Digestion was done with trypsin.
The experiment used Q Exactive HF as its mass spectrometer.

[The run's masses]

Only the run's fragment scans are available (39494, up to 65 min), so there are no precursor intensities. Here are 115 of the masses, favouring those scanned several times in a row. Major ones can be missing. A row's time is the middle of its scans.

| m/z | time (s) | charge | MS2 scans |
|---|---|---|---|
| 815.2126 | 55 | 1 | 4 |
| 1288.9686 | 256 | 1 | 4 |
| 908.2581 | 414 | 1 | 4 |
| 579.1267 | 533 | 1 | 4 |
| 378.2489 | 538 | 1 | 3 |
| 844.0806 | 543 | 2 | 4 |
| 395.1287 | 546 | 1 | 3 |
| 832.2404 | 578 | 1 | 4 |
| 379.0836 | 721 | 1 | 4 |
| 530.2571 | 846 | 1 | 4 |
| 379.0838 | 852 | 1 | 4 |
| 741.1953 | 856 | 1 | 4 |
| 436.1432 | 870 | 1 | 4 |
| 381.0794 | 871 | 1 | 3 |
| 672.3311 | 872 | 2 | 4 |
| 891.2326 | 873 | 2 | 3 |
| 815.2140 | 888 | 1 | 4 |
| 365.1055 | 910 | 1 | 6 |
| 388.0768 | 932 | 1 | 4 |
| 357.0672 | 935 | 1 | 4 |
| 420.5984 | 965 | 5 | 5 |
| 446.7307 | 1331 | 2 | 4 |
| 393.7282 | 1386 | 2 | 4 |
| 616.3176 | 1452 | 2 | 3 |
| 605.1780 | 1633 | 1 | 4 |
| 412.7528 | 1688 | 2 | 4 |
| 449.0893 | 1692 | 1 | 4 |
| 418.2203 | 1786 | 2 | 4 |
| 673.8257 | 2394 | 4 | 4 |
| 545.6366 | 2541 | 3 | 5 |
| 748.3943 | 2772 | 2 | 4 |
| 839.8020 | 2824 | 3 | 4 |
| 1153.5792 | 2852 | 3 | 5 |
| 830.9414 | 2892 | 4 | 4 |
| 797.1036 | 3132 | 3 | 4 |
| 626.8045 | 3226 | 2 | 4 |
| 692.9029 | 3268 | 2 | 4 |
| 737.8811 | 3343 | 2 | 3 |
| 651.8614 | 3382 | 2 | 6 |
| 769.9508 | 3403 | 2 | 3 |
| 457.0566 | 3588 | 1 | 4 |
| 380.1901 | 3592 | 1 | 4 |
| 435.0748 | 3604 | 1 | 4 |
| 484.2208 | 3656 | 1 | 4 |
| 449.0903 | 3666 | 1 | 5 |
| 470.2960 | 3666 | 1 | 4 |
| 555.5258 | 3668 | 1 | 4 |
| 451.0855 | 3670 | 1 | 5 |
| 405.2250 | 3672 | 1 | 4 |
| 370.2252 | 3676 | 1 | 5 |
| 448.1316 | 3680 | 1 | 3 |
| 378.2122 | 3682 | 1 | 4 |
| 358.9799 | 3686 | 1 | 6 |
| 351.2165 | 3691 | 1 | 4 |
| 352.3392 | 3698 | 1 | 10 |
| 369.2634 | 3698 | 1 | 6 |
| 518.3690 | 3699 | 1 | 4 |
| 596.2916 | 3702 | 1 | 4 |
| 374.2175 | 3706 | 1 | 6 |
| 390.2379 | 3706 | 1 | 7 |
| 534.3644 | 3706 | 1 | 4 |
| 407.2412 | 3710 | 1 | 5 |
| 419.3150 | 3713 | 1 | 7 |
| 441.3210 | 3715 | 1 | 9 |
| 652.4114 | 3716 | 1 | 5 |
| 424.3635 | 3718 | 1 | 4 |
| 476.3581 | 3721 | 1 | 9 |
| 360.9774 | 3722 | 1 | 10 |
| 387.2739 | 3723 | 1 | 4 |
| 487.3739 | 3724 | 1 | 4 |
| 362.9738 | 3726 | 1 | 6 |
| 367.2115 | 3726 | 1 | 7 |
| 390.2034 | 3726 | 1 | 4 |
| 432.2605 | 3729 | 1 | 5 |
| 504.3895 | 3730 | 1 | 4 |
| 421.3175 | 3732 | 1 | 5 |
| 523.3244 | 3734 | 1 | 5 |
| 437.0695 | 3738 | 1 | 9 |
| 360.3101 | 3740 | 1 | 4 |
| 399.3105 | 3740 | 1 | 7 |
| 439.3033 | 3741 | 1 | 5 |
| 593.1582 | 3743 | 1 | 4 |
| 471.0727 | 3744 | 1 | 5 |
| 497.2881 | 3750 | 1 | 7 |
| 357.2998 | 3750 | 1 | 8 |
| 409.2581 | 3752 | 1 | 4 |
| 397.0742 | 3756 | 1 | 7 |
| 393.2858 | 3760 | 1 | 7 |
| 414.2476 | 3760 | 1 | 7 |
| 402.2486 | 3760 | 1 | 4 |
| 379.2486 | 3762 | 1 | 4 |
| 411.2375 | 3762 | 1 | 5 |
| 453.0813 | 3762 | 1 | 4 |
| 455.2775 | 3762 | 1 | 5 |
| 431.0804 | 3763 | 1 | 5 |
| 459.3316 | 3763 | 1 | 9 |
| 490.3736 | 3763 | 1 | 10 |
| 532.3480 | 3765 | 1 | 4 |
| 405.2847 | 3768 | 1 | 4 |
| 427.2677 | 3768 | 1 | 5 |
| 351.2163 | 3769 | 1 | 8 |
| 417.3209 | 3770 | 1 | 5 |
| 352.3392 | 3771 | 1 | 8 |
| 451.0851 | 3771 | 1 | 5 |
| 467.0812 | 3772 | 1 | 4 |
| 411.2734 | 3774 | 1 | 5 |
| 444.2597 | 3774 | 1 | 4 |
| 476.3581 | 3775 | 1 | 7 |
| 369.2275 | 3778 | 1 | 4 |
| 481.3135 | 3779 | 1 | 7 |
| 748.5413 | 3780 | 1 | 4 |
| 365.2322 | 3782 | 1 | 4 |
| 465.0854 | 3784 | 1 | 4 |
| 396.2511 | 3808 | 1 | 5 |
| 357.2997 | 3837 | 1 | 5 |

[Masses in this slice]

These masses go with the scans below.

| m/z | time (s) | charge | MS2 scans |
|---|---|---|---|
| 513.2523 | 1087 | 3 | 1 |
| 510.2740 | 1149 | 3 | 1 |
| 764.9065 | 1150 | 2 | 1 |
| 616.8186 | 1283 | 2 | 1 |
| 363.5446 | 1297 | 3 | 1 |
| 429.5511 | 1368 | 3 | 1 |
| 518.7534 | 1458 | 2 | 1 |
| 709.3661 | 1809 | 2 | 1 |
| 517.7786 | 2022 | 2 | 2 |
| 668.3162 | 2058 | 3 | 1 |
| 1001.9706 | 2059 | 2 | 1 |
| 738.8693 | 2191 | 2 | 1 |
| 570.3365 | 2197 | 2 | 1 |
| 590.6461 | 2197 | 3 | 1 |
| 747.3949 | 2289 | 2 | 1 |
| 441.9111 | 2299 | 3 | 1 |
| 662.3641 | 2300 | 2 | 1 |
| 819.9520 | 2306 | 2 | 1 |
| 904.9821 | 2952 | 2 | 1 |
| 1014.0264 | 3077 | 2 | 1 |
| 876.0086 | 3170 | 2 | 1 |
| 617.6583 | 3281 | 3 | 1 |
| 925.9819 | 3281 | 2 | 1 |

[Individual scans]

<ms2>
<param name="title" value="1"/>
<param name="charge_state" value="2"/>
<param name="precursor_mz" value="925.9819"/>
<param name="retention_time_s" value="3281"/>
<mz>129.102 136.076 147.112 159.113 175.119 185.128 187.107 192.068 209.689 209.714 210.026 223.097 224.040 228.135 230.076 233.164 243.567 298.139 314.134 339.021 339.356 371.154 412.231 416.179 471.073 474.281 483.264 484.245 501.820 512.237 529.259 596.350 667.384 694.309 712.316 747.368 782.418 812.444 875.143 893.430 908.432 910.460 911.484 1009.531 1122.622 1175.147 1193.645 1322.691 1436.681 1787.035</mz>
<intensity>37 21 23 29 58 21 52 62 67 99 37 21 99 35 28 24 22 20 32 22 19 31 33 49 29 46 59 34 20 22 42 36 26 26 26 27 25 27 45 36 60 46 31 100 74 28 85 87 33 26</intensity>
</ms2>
Fragment matches:
147.112,y1 +K
412.231,y4 +HGA
483.264,y5 +A
596.350,y6 +I
667.384,y7 +A
782.418,y8 +D
910.460,y9 +Q
1009.531,y10 +V
1122.622,y11 +L
1193.645,y12 +A
1322.691,y13 +E
187.107,b2 +SV
416.179,b4 +DN
529.259,b5 +I
129.102,y1-H2O
893.430,y9-NH3
512.237,b5-NH3
712.316,b7-NH3
159.113,a2
185.128,internal-AL
228.135,internal-NI
230.076,internal-DN
ID: SVDNIEALVQDAIAHGAK
Probability correct: 0.99

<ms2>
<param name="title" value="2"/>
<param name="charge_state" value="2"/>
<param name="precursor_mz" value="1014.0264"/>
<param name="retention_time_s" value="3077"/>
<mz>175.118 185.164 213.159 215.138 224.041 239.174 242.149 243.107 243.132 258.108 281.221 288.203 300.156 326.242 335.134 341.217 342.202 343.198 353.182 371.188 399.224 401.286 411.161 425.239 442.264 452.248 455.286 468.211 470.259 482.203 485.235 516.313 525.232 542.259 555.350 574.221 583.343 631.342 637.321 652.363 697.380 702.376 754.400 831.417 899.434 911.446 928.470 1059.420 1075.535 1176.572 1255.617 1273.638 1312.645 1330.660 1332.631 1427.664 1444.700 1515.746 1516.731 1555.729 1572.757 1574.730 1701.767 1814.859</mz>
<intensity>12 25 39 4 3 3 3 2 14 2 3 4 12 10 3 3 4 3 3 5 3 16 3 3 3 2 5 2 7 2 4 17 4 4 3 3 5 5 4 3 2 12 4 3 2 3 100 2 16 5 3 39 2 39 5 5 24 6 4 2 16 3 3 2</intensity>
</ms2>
Fragment matches:
175.118,y1 +R
288.203,y2 +L
401.286,y3 +I
516.313,y4 +D
631.342,y5 +D
702.376,y6 +A
831.417,y7 +E
928.470,y8 +P
1075.535,y9 +F
1273.638,y11 +PT
637.321,y11^2
1330.660,y12 +G
1444.700,y13 +N
1515.746,y14 +A
1572.757,y15 +G
213.159,b2 +LV
326.242,b3 +L
455.286,b4 +E
583.343,b6 +GA
697.380,b7 +N
754.400,b8 +G
911.446,y8-NH3
1255.617,y11-H2O
1312.645,y12-H2O
1427.664,y13-NH3
1555.729,y15-NH3
899.434,y17-NH3^2
185.164,a2
555.350,a6
215.138,internal-LE-CO
243.107,internal-GAN
243.132,internal-LE
258.108,internal-EGA
300.156,internal-LEG
342.202,internal-VLE
399.224,internal-VLEG
ID: LVLEGANGPTFPEADDILR
Probability correct: 0.99

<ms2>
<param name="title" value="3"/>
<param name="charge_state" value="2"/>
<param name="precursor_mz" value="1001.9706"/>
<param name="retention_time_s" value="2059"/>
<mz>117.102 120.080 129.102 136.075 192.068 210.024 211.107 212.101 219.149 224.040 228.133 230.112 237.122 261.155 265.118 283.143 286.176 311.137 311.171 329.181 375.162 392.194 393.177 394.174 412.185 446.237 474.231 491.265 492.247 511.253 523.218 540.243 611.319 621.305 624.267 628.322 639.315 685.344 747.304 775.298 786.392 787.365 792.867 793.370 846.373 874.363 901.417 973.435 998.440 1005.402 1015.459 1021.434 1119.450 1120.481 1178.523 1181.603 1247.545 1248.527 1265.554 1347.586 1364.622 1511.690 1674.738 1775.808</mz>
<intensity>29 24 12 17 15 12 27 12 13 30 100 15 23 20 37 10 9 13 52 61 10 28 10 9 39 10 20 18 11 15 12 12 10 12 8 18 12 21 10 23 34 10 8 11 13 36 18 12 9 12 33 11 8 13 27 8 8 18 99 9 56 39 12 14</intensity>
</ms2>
Fragment matches:
261.155,y2 +NK
392.194,y3 +M
491.265,y4 +V
628.322,y5 +H
685.344,y6 +G
786.392,y7 +T
901.417,y8 +D
1015.459,y9 +N
1178.523,y10 +Y
1265.554,y11 +S
1364.622,y12 +V
1511.690,y13 +F
1775.808,y15 +TY
228.133,b2 +VQ
329.181,b3 +T
492.247,b4 +Y
639.315,b5 +F
129.102,y1-H2O
998.440,y9-NH3
1247.545,y11-H2O
1248.527,y11-NH3
1347.586,y12-NH3
211.107,b2-NH3
311.171,b3-H2O
474.231,b4-H2O
621.305,b5-H2O
611.319,a5
212.101,internal-QT-H2O
230.112,internal-QT
237.122,internal-TY-CO
265.118,internal-TY
283.143,internal-YF-CO
311.137,internal-YF
375.162,internal-QTY-H2O
393.177,internal-QTY
394.174,internal-TYF-H2O
412.185,internal-TYF
511.253,internal-TYFV
540.243,internal-QTYF
120.080,Imm-F
136.075,Imm-Y
ID: VQTYFVSYNDTGHVMNK
Probability correct: 0.99

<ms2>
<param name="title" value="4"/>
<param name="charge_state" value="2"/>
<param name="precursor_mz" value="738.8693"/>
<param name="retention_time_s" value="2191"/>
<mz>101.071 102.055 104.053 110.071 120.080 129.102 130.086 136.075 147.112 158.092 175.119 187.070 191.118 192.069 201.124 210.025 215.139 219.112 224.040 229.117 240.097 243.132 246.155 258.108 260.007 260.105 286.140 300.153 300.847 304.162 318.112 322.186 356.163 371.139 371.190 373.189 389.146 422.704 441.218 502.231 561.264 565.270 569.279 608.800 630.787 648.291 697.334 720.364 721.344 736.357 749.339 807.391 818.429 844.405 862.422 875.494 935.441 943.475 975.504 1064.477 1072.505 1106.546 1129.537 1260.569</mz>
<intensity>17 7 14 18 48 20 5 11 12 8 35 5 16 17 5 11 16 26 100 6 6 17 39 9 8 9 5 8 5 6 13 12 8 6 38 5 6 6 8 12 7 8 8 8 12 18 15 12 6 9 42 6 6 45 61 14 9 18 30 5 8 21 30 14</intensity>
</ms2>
Fragment matches:
175.119,y1 +R
246.155,y2 +A
561.264,y5 +EAD
648.291,y6 +S
749.339,y7 +T
862.422,y8 +L
975.504,y9 +I
1106.546,y10 +M
243.132,b2 +LE
371.190,b3 +Q
502.231,b4 +M
158.092,y1-NH3
844.405,y8-H2O
422.704,y8-H2O^2
608.800,y11-H2O^2
215.139,a2
187.070,internal-AD
240.097,internal-EQ-H2O
258.108,internal-EQ
260.105,internal-QM
371.139,internal-EQM-H2O
373.189,internal-QMI
389.146,internal-EQM
101.071,Imm-Q
102.055,Imm-E
104.053,Imm-M
ID: LEQMILTSEADAR
Probability correct: 0.99
Probable second peptide in the scan: FAMGEVFQQHER (2+), giving b2 219.112, y2 304.162, y3 441.218, y4 569.279, y5 697.334, y7 943.475, y8 1072.505, y9 1129.537, y10 1260.569

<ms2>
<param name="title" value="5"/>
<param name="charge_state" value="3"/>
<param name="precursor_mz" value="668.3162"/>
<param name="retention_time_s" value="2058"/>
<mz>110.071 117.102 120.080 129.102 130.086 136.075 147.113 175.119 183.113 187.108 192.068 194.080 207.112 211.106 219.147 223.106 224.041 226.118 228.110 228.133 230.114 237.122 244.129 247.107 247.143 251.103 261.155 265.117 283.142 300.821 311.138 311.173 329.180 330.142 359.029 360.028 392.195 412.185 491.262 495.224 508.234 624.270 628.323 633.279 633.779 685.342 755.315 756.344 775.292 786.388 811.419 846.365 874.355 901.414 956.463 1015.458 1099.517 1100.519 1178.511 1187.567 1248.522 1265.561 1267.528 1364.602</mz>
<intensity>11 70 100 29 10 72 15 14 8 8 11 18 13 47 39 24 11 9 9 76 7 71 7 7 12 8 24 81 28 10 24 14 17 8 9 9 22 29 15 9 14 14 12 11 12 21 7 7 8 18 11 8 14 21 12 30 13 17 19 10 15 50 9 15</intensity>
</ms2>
Same neutral mass as scan 3, at another charge and at about the same time. The peaks in common include scan 3's y4, y5, y6, y7, y8, y9, y10 and y11.
Fragment matches:
147.113,y1 +K
261.155,y2 +N
392.195,y3 +M
491.262,y4 +V
628.323,y5 +H
685.342,y6 +G
786.388,y7 +T
901.414,y8 +D
1015.458,y9 +N
508.234,y9^2
1178.511,y10 +Y
1265.561,y11 +S
633.279,y11^2
756.344,y13^2 +FV
228.133,b2 +VQ
329.180,b3 +T
129.102,y1-H2O
130.086,y1-NH3
244.129,y2-NH3
1248.522,y11-NH3
624.270,y11-H2O^2
211.106,b2-NH3
311.173,b3-H2O
187.108,internal-VS
219.147,internal-FV-CO
223.106,internal-SY-CO
230.114,internal-QT
237.122,internal-TY-CO
247.107,internal-TY-H2O
247.143,internal-FV
251.103,internal-SY
265.117,internal-TY
283.142,internal-YF-CO
311.138,internal-YF
412.185,internal-TYF
110.071,Imm-H
120.080,Imm-F
136.075,Imm-Y
633.779,y11^2 iso1
ID: VQTYFVSYNDTGHVMNK
Probability correct: 0.99

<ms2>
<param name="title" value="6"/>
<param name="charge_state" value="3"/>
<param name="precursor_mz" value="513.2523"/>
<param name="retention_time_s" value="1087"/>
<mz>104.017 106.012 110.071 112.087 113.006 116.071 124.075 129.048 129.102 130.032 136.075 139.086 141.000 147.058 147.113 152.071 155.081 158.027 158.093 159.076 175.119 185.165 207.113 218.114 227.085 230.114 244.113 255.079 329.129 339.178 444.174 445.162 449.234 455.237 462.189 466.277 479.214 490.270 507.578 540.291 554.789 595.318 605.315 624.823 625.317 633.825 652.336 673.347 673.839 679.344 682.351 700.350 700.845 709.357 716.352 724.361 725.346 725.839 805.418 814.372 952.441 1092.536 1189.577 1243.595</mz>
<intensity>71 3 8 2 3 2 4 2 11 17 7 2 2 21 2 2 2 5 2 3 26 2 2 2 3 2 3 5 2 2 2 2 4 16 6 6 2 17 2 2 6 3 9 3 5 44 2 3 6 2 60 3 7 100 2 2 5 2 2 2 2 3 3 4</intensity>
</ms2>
Fragment matches:
175.119,y1 +R
466.277,y3 +YK
595.318,y4 +E
724.361,y5 +E
490.270,y7^2 +VR
554.789,y8^2 +E
605.315,y9^2 +T
633.825,y10^2 +G
682.351,y11^2 +P
455.237,y11^3
329.129,b3 +C[+71.0371]PG
158.093,y1-NH3
624.823,y10-H2O^2
625.317,y10-NH3^2
673.347,y11-H2O^2
673.839,y11-NH3^2
147.058,a1
244.113,a2
507.578,precursor-NH3^3
155.081,internal-PG
159.076,internal-GT
112.087,Imm-R-NH3
136.075,Imm-Y
ID: C[+71.0371]PGTEVREEYKR
Probability correct: 0.90

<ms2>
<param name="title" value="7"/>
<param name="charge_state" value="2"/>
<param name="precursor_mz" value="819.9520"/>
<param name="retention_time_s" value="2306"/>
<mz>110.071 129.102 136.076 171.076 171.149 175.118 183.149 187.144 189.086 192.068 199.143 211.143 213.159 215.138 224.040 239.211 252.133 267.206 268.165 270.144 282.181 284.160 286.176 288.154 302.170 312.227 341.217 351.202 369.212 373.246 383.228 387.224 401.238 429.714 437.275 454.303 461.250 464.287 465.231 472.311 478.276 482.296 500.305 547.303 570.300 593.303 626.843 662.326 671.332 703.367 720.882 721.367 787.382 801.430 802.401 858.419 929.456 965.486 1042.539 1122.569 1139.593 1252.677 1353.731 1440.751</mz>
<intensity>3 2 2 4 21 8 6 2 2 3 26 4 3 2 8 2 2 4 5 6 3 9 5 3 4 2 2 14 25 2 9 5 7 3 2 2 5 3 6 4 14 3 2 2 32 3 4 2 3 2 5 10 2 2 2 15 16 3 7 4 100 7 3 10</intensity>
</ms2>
Fragment matches: no ion series assigned
ID: no confident match

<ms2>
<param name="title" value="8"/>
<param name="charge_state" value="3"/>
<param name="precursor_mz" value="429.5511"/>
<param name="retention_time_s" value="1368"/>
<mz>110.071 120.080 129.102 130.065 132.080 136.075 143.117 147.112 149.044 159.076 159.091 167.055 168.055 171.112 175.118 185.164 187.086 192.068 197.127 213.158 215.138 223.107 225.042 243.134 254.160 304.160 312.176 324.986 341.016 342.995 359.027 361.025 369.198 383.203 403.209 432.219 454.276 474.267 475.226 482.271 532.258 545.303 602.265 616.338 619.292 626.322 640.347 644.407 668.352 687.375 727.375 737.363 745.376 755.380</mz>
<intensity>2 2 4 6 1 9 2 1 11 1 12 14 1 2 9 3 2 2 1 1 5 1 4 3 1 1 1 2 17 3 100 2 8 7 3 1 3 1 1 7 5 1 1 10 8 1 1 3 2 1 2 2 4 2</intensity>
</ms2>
Fragment matches:
175.118,y1 +R
312.176,y2 +H
369.198,y3 +G
532.258,y4 +Y
619.292,y5 +S
254.160,b2 +RP
383.203,b3 +E
482.271,b4 +V
668.352,b5 +W
755.380,b6 +S
602.265,y5-NH3
737.363,b6-H2O
454.276,a4
110.071,Imm-H
136.075,Imm-Y
159.091,Imm-W
ID: RPEVWSYGHR
Probability correct: 0.99

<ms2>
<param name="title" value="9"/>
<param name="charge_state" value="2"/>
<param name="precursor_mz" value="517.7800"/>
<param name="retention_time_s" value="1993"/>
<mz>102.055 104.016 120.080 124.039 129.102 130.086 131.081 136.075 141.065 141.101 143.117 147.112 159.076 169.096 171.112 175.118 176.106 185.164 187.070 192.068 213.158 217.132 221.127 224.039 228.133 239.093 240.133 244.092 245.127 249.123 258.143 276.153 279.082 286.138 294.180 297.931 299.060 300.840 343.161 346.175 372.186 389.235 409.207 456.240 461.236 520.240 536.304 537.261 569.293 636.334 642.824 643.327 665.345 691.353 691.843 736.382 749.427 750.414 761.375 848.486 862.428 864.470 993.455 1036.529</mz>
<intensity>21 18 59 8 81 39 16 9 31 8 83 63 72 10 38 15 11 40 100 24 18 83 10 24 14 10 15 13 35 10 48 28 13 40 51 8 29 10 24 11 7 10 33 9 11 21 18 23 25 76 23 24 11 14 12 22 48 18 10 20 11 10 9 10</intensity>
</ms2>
Fragment matches:
147.112,y1 +K
294.180,y2 +F
409.207,y3 +D
537.261,y4 +Q
636.334,y5 +V
848.486,y7 +VI
187.070,b2 +GE
286.138,b3 +V
129.102,y1-H2O
130.086,y1-NH3
520.240,y4-NH3
159.076,a2
258.143,a3
185.164,internal-VI-CO
213.158,internal-VI
228.133,internal-VQ
244.092,internal-QD
343.161,internal-VQD
456.240,internal-IVQD
102.055,Imm-E
120.080,Imm-F
ID: GEVIVQDFK
Probability correct: 0.99
Probable second peptide in the scan: VAPFTGDKAEFIEK (3+), giving b2 171.112, y2 276.153, y3 389.235, y4 536.304, y5 665.345, y6 736.382, y9 1036.529

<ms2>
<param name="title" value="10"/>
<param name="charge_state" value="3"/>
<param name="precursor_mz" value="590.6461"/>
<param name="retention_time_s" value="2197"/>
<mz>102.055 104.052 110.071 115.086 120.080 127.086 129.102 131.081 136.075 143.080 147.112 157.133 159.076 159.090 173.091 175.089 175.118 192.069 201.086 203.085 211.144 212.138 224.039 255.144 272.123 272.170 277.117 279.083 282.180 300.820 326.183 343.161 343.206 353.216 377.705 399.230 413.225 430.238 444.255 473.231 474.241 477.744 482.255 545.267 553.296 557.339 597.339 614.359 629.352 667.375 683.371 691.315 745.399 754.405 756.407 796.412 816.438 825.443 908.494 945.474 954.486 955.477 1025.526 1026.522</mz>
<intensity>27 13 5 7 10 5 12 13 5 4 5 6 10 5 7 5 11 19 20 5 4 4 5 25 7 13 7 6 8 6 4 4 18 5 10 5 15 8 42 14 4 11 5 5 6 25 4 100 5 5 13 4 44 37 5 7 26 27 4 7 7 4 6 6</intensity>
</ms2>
Fragment matches:
175.118,y1 +R
272.170,y2 +P
343.206,y3 +A
444.255,y4 +T
557.339,y5 +I
614.359,y6 +G
745.399,y7 +M
816.438,y8 +A
945.474,y9 +E
159.076,b2 +SA
473.231,b5 +DKA
683.371,b7 +PL
754.405,b8 +A
377.705,b8^2
825.443,b9 +A
413.225,b9^2
954.486,b10 +E
477.744,b10^2
1025.526,b11 +A
255.144,y2-NH3
326.183,y3-NH3
597.339,y6-NH3
131.081,a2
115.086,internal-AA-CO
143.080,internal-AA
173.091,internal-TA
175.089,internal-AM-CO
201.086,internal-AE
203.085,internal-AM
211.144,internal-PL
272.123,internal-AAE
282.180,internal-APL
343.161,internal-AAEA
353.216,internal-APLA
482.255,internal-PLAAE
553.296,internal-PLAAEA
102.055,Imm-E
104.052,Imm-M
1026.522,b11 iso1
ID: SADKAPLAAEAMGITAPR
Probability correct: 0.99

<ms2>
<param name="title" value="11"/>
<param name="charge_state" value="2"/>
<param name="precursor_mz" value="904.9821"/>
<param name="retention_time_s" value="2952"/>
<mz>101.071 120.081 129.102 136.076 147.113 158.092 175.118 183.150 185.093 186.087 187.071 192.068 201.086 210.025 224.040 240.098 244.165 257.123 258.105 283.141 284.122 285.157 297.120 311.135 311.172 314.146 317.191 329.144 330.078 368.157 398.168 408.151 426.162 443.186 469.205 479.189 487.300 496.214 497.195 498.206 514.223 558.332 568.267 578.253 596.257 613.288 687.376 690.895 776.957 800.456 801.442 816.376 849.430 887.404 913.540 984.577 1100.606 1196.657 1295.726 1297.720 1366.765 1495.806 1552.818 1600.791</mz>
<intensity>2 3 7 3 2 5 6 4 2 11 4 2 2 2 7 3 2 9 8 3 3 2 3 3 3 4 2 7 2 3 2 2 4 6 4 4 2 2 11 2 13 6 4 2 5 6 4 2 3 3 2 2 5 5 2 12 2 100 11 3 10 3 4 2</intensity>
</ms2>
Fragment matches:
175.118,y1 +R
317.191,y3 +AA
487.300,y5 +GI
558.332,y6 +A
687.376,y7 +E
800.456,y8 +I
913.540,y9 +L
984.577,y10 +A
1196.657,y12 +PD
1295.726,y13 +V
1366.765,y14 +A
1495.806,y15 +E
1552.818,y16 +G
186.087,b2 +NA
257.123,b3 +A
314.146,b4 +G
443.186,b5 +E
514.223,b6 +A
613.288,b7 +V
240.098,b3-NH3
297.120,b4-NH3
426.162,b5-NH3
496.214,b6-H2O
497.195,b6-NH3
596.257,b7-NH3
158.092,a2
187.071,internal-GE
201.086,internal-EA
258.105,internal-AGE
284.122,internal-PDA
329.144,internal-AAGE
ID: NAAGEAVPDALIEAGIAAR
Probability correct: 0.99

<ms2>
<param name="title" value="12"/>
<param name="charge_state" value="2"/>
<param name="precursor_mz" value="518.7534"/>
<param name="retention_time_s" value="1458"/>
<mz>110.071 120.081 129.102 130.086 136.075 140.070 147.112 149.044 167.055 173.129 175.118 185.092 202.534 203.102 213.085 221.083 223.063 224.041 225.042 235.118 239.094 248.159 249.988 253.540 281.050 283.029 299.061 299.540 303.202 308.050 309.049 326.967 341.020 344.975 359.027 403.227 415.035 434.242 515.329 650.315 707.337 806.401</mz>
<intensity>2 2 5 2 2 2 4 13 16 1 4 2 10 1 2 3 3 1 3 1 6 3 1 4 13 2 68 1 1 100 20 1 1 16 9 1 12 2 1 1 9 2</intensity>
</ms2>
Fragment matches:
147.112,y1 +K
303.202,y3 +GV
434.242,y4 +M
650.315,y6 +SE
707.337,y7 +G
806.401,y8 +V
129.102,y1-H2O
130.086,y1-NH3
213.085,b2-H2O
203.102,a2
ID: ETVGSEMGVK
Probability correct: 0.90

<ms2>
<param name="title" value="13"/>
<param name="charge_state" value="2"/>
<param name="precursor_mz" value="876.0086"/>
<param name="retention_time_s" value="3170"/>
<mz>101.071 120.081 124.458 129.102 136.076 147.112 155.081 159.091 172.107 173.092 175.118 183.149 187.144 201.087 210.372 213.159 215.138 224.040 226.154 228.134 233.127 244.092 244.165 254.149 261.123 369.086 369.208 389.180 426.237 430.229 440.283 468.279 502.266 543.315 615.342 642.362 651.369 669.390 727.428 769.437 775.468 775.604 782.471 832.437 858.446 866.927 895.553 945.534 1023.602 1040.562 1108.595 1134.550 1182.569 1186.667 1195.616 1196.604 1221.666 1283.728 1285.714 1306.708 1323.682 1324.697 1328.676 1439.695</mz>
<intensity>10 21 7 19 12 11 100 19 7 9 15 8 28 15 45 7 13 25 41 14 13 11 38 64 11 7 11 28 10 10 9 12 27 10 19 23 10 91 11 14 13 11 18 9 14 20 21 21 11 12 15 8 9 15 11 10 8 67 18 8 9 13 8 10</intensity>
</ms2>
Fragment matches:
147.112,y1 +K
244.165,y2 +P
669.390,y6
782.471,y7 +L
895.553,y8 +L
1023.602,y9 +Q
1186.667,y10 +Y
1283.728,y11 +P
642.362,y11^2
215.138,b2 +TL
369.208,b4 +PG
468.279,b5 +V
129.102,y1-H2O
226.154,y2-H2O
651.369,y6-H2O
187.144,a2
440.283,a5
254.149,internal-PGV
389.180,internal-PYQ
502.266,internal-PYQL
615.342,internal-PYQLL
101.071,Imm-Q
136.076,Imm-Y
ID: TLPGVPYQLLPLNTPK
Probability correct: 0.99

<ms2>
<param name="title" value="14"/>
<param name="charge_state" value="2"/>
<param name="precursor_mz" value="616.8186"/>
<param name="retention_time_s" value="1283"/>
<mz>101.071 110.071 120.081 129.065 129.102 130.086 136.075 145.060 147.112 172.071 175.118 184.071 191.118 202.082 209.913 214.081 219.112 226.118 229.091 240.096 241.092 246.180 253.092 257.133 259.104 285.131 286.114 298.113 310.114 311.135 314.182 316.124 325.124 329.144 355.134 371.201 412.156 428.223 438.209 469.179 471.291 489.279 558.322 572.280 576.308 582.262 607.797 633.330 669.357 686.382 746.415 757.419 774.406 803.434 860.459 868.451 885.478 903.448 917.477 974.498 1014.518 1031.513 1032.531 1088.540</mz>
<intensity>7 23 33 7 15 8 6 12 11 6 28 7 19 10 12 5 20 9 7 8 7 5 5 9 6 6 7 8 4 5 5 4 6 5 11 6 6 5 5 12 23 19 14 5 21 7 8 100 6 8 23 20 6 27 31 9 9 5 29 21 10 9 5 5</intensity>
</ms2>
Fragment matches:
147.112,y1 +K
246.180,y2 +V
471.291,y4 +PQ
558.322,y5 +S
686.382,y6 +Q
757.419,y7 +A
885.478,y8 +Q
1014.518,y9 +E
219.112,b2 +FA
129.102,y1-H2O
130.086,y1-NH3
669.357,y6-NH3
868.451,y8-NH3
191.118,a2
311.135,internal-AEQ-H2O
329.144,internal-AEQ
101.071,Imm-Q
120.081,Imm-F
ID: FAEQAQSPQVK
Probability correct: 0.99

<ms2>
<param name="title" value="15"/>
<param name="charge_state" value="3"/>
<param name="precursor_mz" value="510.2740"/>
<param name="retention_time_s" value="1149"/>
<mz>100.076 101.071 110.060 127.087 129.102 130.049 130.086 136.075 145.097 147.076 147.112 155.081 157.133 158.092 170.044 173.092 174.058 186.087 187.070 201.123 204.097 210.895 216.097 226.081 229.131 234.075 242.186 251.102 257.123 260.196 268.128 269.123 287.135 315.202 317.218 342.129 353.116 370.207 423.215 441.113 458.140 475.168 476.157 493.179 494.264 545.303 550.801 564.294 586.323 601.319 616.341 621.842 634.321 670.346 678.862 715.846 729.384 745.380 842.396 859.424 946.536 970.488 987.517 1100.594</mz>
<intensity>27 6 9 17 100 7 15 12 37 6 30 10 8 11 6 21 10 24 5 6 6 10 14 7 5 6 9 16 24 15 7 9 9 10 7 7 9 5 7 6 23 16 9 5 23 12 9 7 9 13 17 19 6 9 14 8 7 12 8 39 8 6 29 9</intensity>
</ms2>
Fragment matches:
147.112,y1 +K
260.196,y2 +L
317.218,y3 +G
545.303,y5 +NN
616.341,y6 +A
745.380,y7 +E
859.424,y8 +N
987.517,y9 +K
494.264,y9^2
1100.594,y10 +I
550.801,y10^2
586.323,y11^2 +A
621.842,y12^2 +A
678.862,y13^2 +N
729.384,y14^2 +T
173.092,b2 +AT
287.135,b3 +N
129.102,y1-H2O
130.086,y1-NH3
242.186,y2-H2O
842.396,y8-NH3
970.488,y9-NH3
670.346,y13-NH3^2
155.081,b2-H2O
269.123,b3-H2O
145.097,a2
158.092,internal-NA-CO
186.087,internal-NA
216.097,internal-TN
257.123,internal-NAA
370.207,internal-NAAI
ID: ATNAAIKNEANNGLK
Probability correct: 0.99

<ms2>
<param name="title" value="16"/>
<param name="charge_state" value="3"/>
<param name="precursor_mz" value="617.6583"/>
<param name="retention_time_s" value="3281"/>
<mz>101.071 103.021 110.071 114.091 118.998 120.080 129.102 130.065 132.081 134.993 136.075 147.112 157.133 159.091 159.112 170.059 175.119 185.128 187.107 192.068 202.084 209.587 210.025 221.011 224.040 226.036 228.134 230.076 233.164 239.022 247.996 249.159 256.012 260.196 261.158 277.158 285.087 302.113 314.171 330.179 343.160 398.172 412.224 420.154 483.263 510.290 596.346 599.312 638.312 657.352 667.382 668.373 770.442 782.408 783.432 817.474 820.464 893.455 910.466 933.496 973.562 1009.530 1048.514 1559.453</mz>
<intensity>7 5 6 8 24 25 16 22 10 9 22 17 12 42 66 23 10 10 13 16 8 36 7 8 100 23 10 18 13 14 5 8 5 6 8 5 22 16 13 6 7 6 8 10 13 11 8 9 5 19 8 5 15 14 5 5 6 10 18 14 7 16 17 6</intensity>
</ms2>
Same neutral mass as scan 1, at another charge and at about the same time. Recurring here: scan 1's y1, y4, y5, y6, y7, y8, y9 and y10.
Fragment matches:
147.112,y1 +K
412.224,y4 +HGA
483.263,y5 +A
596.346,y6 +I
667.382,y7 +A
782.408,y8 +D
910.466,y9 +Q
1009.530,y10 +V
187.107,b2 +SV
129.102,y1-H2O
159.112,a2
314.171,internal-IEA
343.160,internal-DNI
101.071,Imm-Q
110.071,Imm-H
ID: SVDNIEALVQDAIAHGAK
Probability correct: 0.99

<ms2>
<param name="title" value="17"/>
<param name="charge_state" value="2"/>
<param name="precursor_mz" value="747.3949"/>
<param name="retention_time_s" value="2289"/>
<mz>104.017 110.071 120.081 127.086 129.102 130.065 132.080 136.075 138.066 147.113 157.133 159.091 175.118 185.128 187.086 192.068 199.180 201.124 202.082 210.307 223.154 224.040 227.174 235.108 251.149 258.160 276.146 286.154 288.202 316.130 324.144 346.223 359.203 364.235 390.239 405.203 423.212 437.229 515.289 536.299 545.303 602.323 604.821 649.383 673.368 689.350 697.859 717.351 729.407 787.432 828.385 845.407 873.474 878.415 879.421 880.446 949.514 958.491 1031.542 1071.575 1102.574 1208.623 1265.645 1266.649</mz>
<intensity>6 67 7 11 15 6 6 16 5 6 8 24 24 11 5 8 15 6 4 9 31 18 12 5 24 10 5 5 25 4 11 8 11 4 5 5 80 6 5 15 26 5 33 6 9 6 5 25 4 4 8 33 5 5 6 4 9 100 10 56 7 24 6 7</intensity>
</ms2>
Fragment matches:
175.118,y1 +R
288.202,y2 +L
545.303,y4 +QE
717.351,y6 +GD
845.407,y7 +Q
958.491,y8 +L
1071.575,y9 +I
1208.623,y10 +H
604.821,y10^2
697.859,y11^2 +W
286.154,b2 +VW
423.212,b3 +H
536.299,b4 +I
649.383,b5 +L
828.385,y7-NH3
689.350,y11-NH3^2
405.203,b3-H2O
258.160,a2
199.180,internal-IL-CO
223.154,internal-HI-CO
227.174,internal-IL
251.149,internal-HI
324.144,internal-WH
364.235,internal-HIL
437.229,internal-WHI
110.071,Imm-H
159.091,Imm-W
ID: VWHILQGDQELR
Probability correct: 0.99

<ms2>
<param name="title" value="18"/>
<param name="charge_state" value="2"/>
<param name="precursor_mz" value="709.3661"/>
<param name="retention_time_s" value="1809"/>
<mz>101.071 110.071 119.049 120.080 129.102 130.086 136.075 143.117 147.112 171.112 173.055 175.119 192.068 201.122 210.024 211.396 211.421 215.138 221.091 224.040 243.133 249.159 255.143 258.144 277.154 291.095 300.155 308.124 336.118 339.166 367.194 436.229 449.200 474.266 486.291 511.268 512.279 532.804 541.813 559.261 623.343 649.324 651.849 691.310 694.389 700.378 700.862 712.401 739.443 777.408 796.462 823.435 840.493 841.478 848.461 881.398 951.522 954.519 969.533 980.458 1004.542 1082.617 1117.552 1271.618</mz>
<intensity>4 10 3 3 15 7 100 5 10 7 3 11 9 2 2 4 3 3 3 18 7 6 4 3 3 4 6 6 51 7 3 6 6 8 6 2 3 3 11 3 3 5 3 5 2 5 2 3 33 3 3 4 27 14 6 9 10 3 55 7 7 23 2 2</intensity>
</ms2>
Fragment matches:
147.112,y1 +K
486.291,y4 +PLE
739.443,y6 +PR
840.493,y7 +T
969.533,y8 +E
1082.617,y9 +I
541.813,y9^2
623.343,y10^2 +Y
651.849,y11^2 +G
173.055,b2 +DG
336.118,b3 +Y
449.200,b4 +I
1271.618,b11
129.102,y1-H2O
130.086,y1-NH3
258.144,y2-H2O
951.522,y8-H2O
532.804,y9-H2O^2
308.124,a3
215.138,internal-IE-CO
221.091,internal-GY
243.133,internal-IE
249.159,internal-YI-CO
277.154,internal-YI
136.075,Imm-Y
ID: DGYIETPRPLEK
Probability correct: 0.90
Probable second peptide in the scan: AVELGVAKPDVYR (2+), giving b2 171.112, y1 175.119, b3 300.155, y5 649.324, y7 848.461, y9 1004.542

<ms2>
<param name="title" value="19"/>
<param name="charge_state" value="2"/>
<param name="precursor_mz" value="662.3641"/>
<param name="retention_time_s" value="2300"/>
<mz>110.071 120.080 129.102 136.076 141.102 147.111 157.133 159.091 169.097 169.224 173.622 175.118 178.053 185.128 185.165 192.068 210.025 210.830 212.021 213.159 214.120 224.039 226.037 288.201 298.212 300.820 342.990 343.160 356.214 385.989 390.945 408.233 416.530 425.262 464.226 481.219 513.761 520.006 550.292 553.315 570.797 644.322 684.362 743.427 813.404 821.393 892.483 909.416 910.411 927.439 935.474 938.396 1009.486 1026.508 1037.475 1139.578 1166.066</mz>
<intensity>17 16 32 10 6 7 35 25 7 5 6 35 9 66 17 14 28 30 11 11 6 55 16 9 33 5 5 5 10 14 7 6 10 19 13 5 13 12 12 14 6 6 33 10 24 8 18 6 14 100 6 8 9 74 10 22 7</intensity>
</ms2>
Fragment matches:
175.118,y1 +R
288.201,y2 +L
425.262,y3 +H
553.315,y4 +Q
684.362,y5 +M
813.404,y6 +E
927.439,y7 +N
464.226,y7^2
1026.508,y8 +V
513.761,y8^2
1139.578,y9 +I
185.128,b2 +LA
298.212,b3 +I
408.233,y3-NH3
910.411,y7-NH3
1009.486,y8-NH3
157.133,a2
185.165,internal-IV-CO
213.159,internal-IV
214.120,internal-VN
343.160,internal-VNE
110.071,Imm-H
ID: LAIVNEMQHLR
Probability correct: 0.99

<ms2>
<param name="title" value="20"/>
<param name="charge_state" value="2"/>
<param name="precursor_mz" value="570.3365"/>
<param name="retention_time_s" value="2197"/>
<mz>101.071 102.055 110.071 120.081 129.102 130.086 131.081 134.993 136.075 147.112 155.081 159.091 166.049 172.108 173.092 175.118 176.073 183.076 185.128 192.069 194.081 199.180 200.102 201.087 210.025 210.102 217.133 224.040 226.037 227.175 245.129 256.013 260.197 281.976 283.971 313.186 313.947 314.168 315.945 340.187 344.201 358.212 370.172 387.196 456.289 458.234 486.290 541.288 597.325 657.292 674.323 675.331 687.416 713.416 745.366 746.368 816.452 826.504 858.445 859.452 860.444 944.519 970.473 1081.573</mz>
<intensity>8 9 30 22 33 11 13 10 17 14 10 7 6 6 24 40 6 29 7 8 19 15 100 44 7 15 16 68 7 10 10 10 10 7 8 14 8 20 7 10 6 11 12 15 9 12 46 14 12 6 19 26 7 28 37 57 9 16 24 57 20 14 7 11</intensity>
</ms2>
Fragment matches: no ion series assigned
ID: no peptide assigned

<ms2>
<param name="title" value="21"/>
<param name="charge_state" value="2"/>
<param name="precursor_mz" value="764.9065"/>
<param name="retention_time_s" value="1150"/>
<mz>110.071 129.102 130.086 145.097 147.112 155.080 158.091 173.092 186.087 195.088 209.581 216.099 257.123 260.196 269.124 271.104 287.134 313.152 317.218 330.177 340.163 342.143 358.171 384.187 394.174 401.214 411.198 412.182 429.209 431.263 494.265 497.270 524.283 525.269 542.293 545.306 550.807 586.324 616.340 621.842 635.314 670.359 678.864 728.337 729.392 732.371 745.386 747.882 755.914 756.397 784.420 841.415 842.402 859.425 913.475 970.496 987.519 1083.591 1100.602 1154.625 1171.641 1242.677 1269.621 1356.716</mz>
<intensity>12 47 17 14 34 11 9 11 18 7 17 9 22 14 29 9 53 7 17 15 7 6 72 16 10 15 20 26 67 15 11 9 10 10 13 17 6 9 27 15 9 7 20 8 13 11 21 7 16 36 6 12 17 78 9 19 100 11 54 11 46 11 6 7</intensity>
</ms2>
The same neutral mass as scan 15, at another charge and at about the same time. The peaks in common include that scan's y9, y9^2, y10, y10^2, y11^2, y12^2, y13^2 and y14^2.
Fragment matches:
147.112,y1 +K
260.196,y2 +L
317.218,y3 +G
431.263,y4 +N
545.306,y5 +N
616.340,y6 +A
745.386,y7 +E
859.425,y8 +N
987.519,y9 +K
494.265,y9^2
1100.602,y10 +I
550.807,y10^2
1171.641,y11 +A
586.324,y11^2
1242.677,y12 +A
621.842,y12^2
1356.716,y13 +N
678.864,y13^2
729.392,y14^2 +T
173.092,b2 +AT
287.134,b3 +N
358.171,b4 +A
429.209,b5 +A
542.293,b6 +I
913.475,b9 +KNE
1269.621,b13
635.314,b13^2
129.102,y1-H2O
130.086,y1-NH3
841.415,y8-H2O
842.402,y8-NH3
970.496,y9-NH3
155.080,b2-H2O
269.124,b3-H2O
340.163,b4-H2O
411.198,b5-H2O
412.182,b5-NH3
524.283,b6-H2O
525.269,b6-NH3
145.097,a2
330.177,a4
401.214,a5
756.397,precursor-NH3^2
158.091,internal-NA-CO
186.087,internal-NA
216.099,internal-TN
257.123,internal-NAA
ID: ATNAAIKNEANNGLK
Probability correct: 0.99

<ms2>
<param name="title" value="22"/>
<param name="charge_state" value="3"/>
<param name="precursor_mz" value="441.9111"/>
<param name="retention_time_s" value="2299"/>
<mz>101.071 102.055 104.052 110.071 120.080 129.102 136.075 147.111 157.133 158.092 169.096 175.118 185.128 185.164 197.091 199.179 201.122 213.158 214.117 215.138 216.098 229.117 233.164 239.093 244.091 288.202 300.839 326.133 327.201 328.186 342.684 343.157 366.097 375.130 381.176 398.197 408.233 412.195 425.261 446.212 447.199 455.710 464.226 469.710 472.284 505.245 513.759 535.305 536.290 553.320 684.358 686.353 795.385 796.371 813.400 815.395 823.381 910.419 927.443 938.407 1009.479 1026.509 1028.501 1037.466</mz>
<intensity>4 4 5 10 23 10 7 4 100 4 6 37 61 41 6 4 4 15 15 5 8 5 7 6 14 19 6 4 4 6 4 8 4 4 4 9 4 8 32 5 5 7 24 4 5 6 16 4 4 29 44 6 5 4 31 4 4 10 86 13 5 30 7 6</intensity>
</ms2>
Same neutral mass as scan 19, at another charge and at about the same time. The peaks in common include that scan's y3, y4, y5, y6, y7, y7^2, y8 and y8^2.
Fragment matches:
175.118,y1 +R
288.202,y2 +L
425.261,y3 +H
553.320,y4 +Q
684.358,y5 +M
342.684,y5^2
813.400,y6 +E
927.443,y7 +N
464.226,y7^2
1026.509,y8 +V
513.759,y8^2
185.128,b2 +LA
158.092,y1-NH3
408.233,y3-NH3
535.305,y4-H2O
536.290,y4-NH3
795.385,y6-H2O
796.371,y6-NH3
398.197,y6-H2O^2
910.419,y7-NH3
455.710,y7-NH3^2
1009.479,y8-NH3
505.245,y8-NH3^2
157.133,a2
185.164,internal-IV-CO
213.158,internal-IV
214.117,internal-VN
216.098,internal-NE-CO
244.091,internal-NE
327.201,internal-IVN
375.130,internal-NEM
101.071,Imm-Q
102.055,Imm-E
104.052,Imm-M
110.071,Imm-H
ID: LAIVNEMQHLR
Probability correct: 0.99

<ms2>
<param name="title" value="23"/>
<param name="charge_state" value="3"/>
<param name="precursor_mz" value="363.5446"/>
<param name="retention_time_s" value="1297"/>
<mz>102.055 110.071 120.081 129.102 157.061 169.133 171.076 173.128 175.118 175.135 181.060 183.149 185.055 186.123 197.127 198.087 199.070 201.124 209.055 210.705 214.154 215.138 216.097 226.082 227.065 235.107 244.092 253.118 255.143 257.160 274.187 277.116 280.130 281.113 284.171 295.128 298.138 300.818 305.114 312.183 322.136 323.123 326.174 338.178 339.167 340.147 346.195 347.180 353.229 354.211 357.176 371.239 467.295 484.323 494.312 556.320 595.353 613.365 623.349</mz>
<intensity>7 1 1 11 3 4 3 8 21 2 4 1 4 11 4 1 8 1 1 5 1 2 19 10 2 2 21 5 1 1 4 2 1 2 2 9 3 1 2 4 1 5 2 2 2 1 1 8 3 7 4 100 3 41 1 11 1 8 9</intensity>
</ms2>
Fragment matches: no ion series assigned
ID: unknown

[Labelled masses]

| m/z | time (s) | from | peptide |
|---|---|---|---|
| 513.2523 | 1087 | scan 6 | C[+71.0371]PGTEVREEYKR |
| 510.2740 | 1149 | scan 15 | ATNAAIKNEANNGLK |
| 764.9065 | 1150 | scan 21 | ATNAAIKNEANNGLK |
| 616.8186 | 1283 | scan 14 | FAEQAQSPQVK |
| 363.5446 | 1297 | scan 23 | not assigned |
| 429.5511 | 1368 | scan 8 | RPEVWSYGHR |
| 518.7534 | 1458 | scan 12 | ETVGSEMGVK |
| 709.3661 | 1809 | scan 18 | DGYIETPRPLEK |
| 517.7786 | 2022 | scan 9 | GEVIVQDFK |
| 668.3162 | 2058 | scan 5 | VQTYFVSYNDTGHVMNK |
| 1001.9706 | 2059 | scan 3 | VQTYFVSYNDTGHVMNK |
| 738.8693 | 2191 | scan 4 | LEQMILTSEADAR |
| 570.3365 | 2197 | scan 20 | not assigned |
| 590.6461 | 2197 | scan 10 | SADKAPLAAEAMGITAPR |
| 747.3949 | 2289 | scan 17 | VWHILQGDQELR |
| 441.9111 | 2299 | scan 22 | LAIVNEMQHLR |
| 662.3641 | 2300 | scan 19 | LAIVNEMQHLR |
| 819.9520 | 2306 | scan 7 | not assigned |
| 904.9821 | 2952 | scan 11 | NAAGEAVPDALIEAGIAAR |
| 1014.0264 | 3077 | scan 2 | LVLEGANGPTFPEADDILR |
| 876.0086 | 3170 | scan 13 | TLPGVPYQLLPLNTPK |
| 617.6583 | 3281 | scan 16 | SVDNIEALVQDAIAHGAK |
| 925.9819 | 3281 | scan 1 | SVDNIEALVQDAIAHGAK |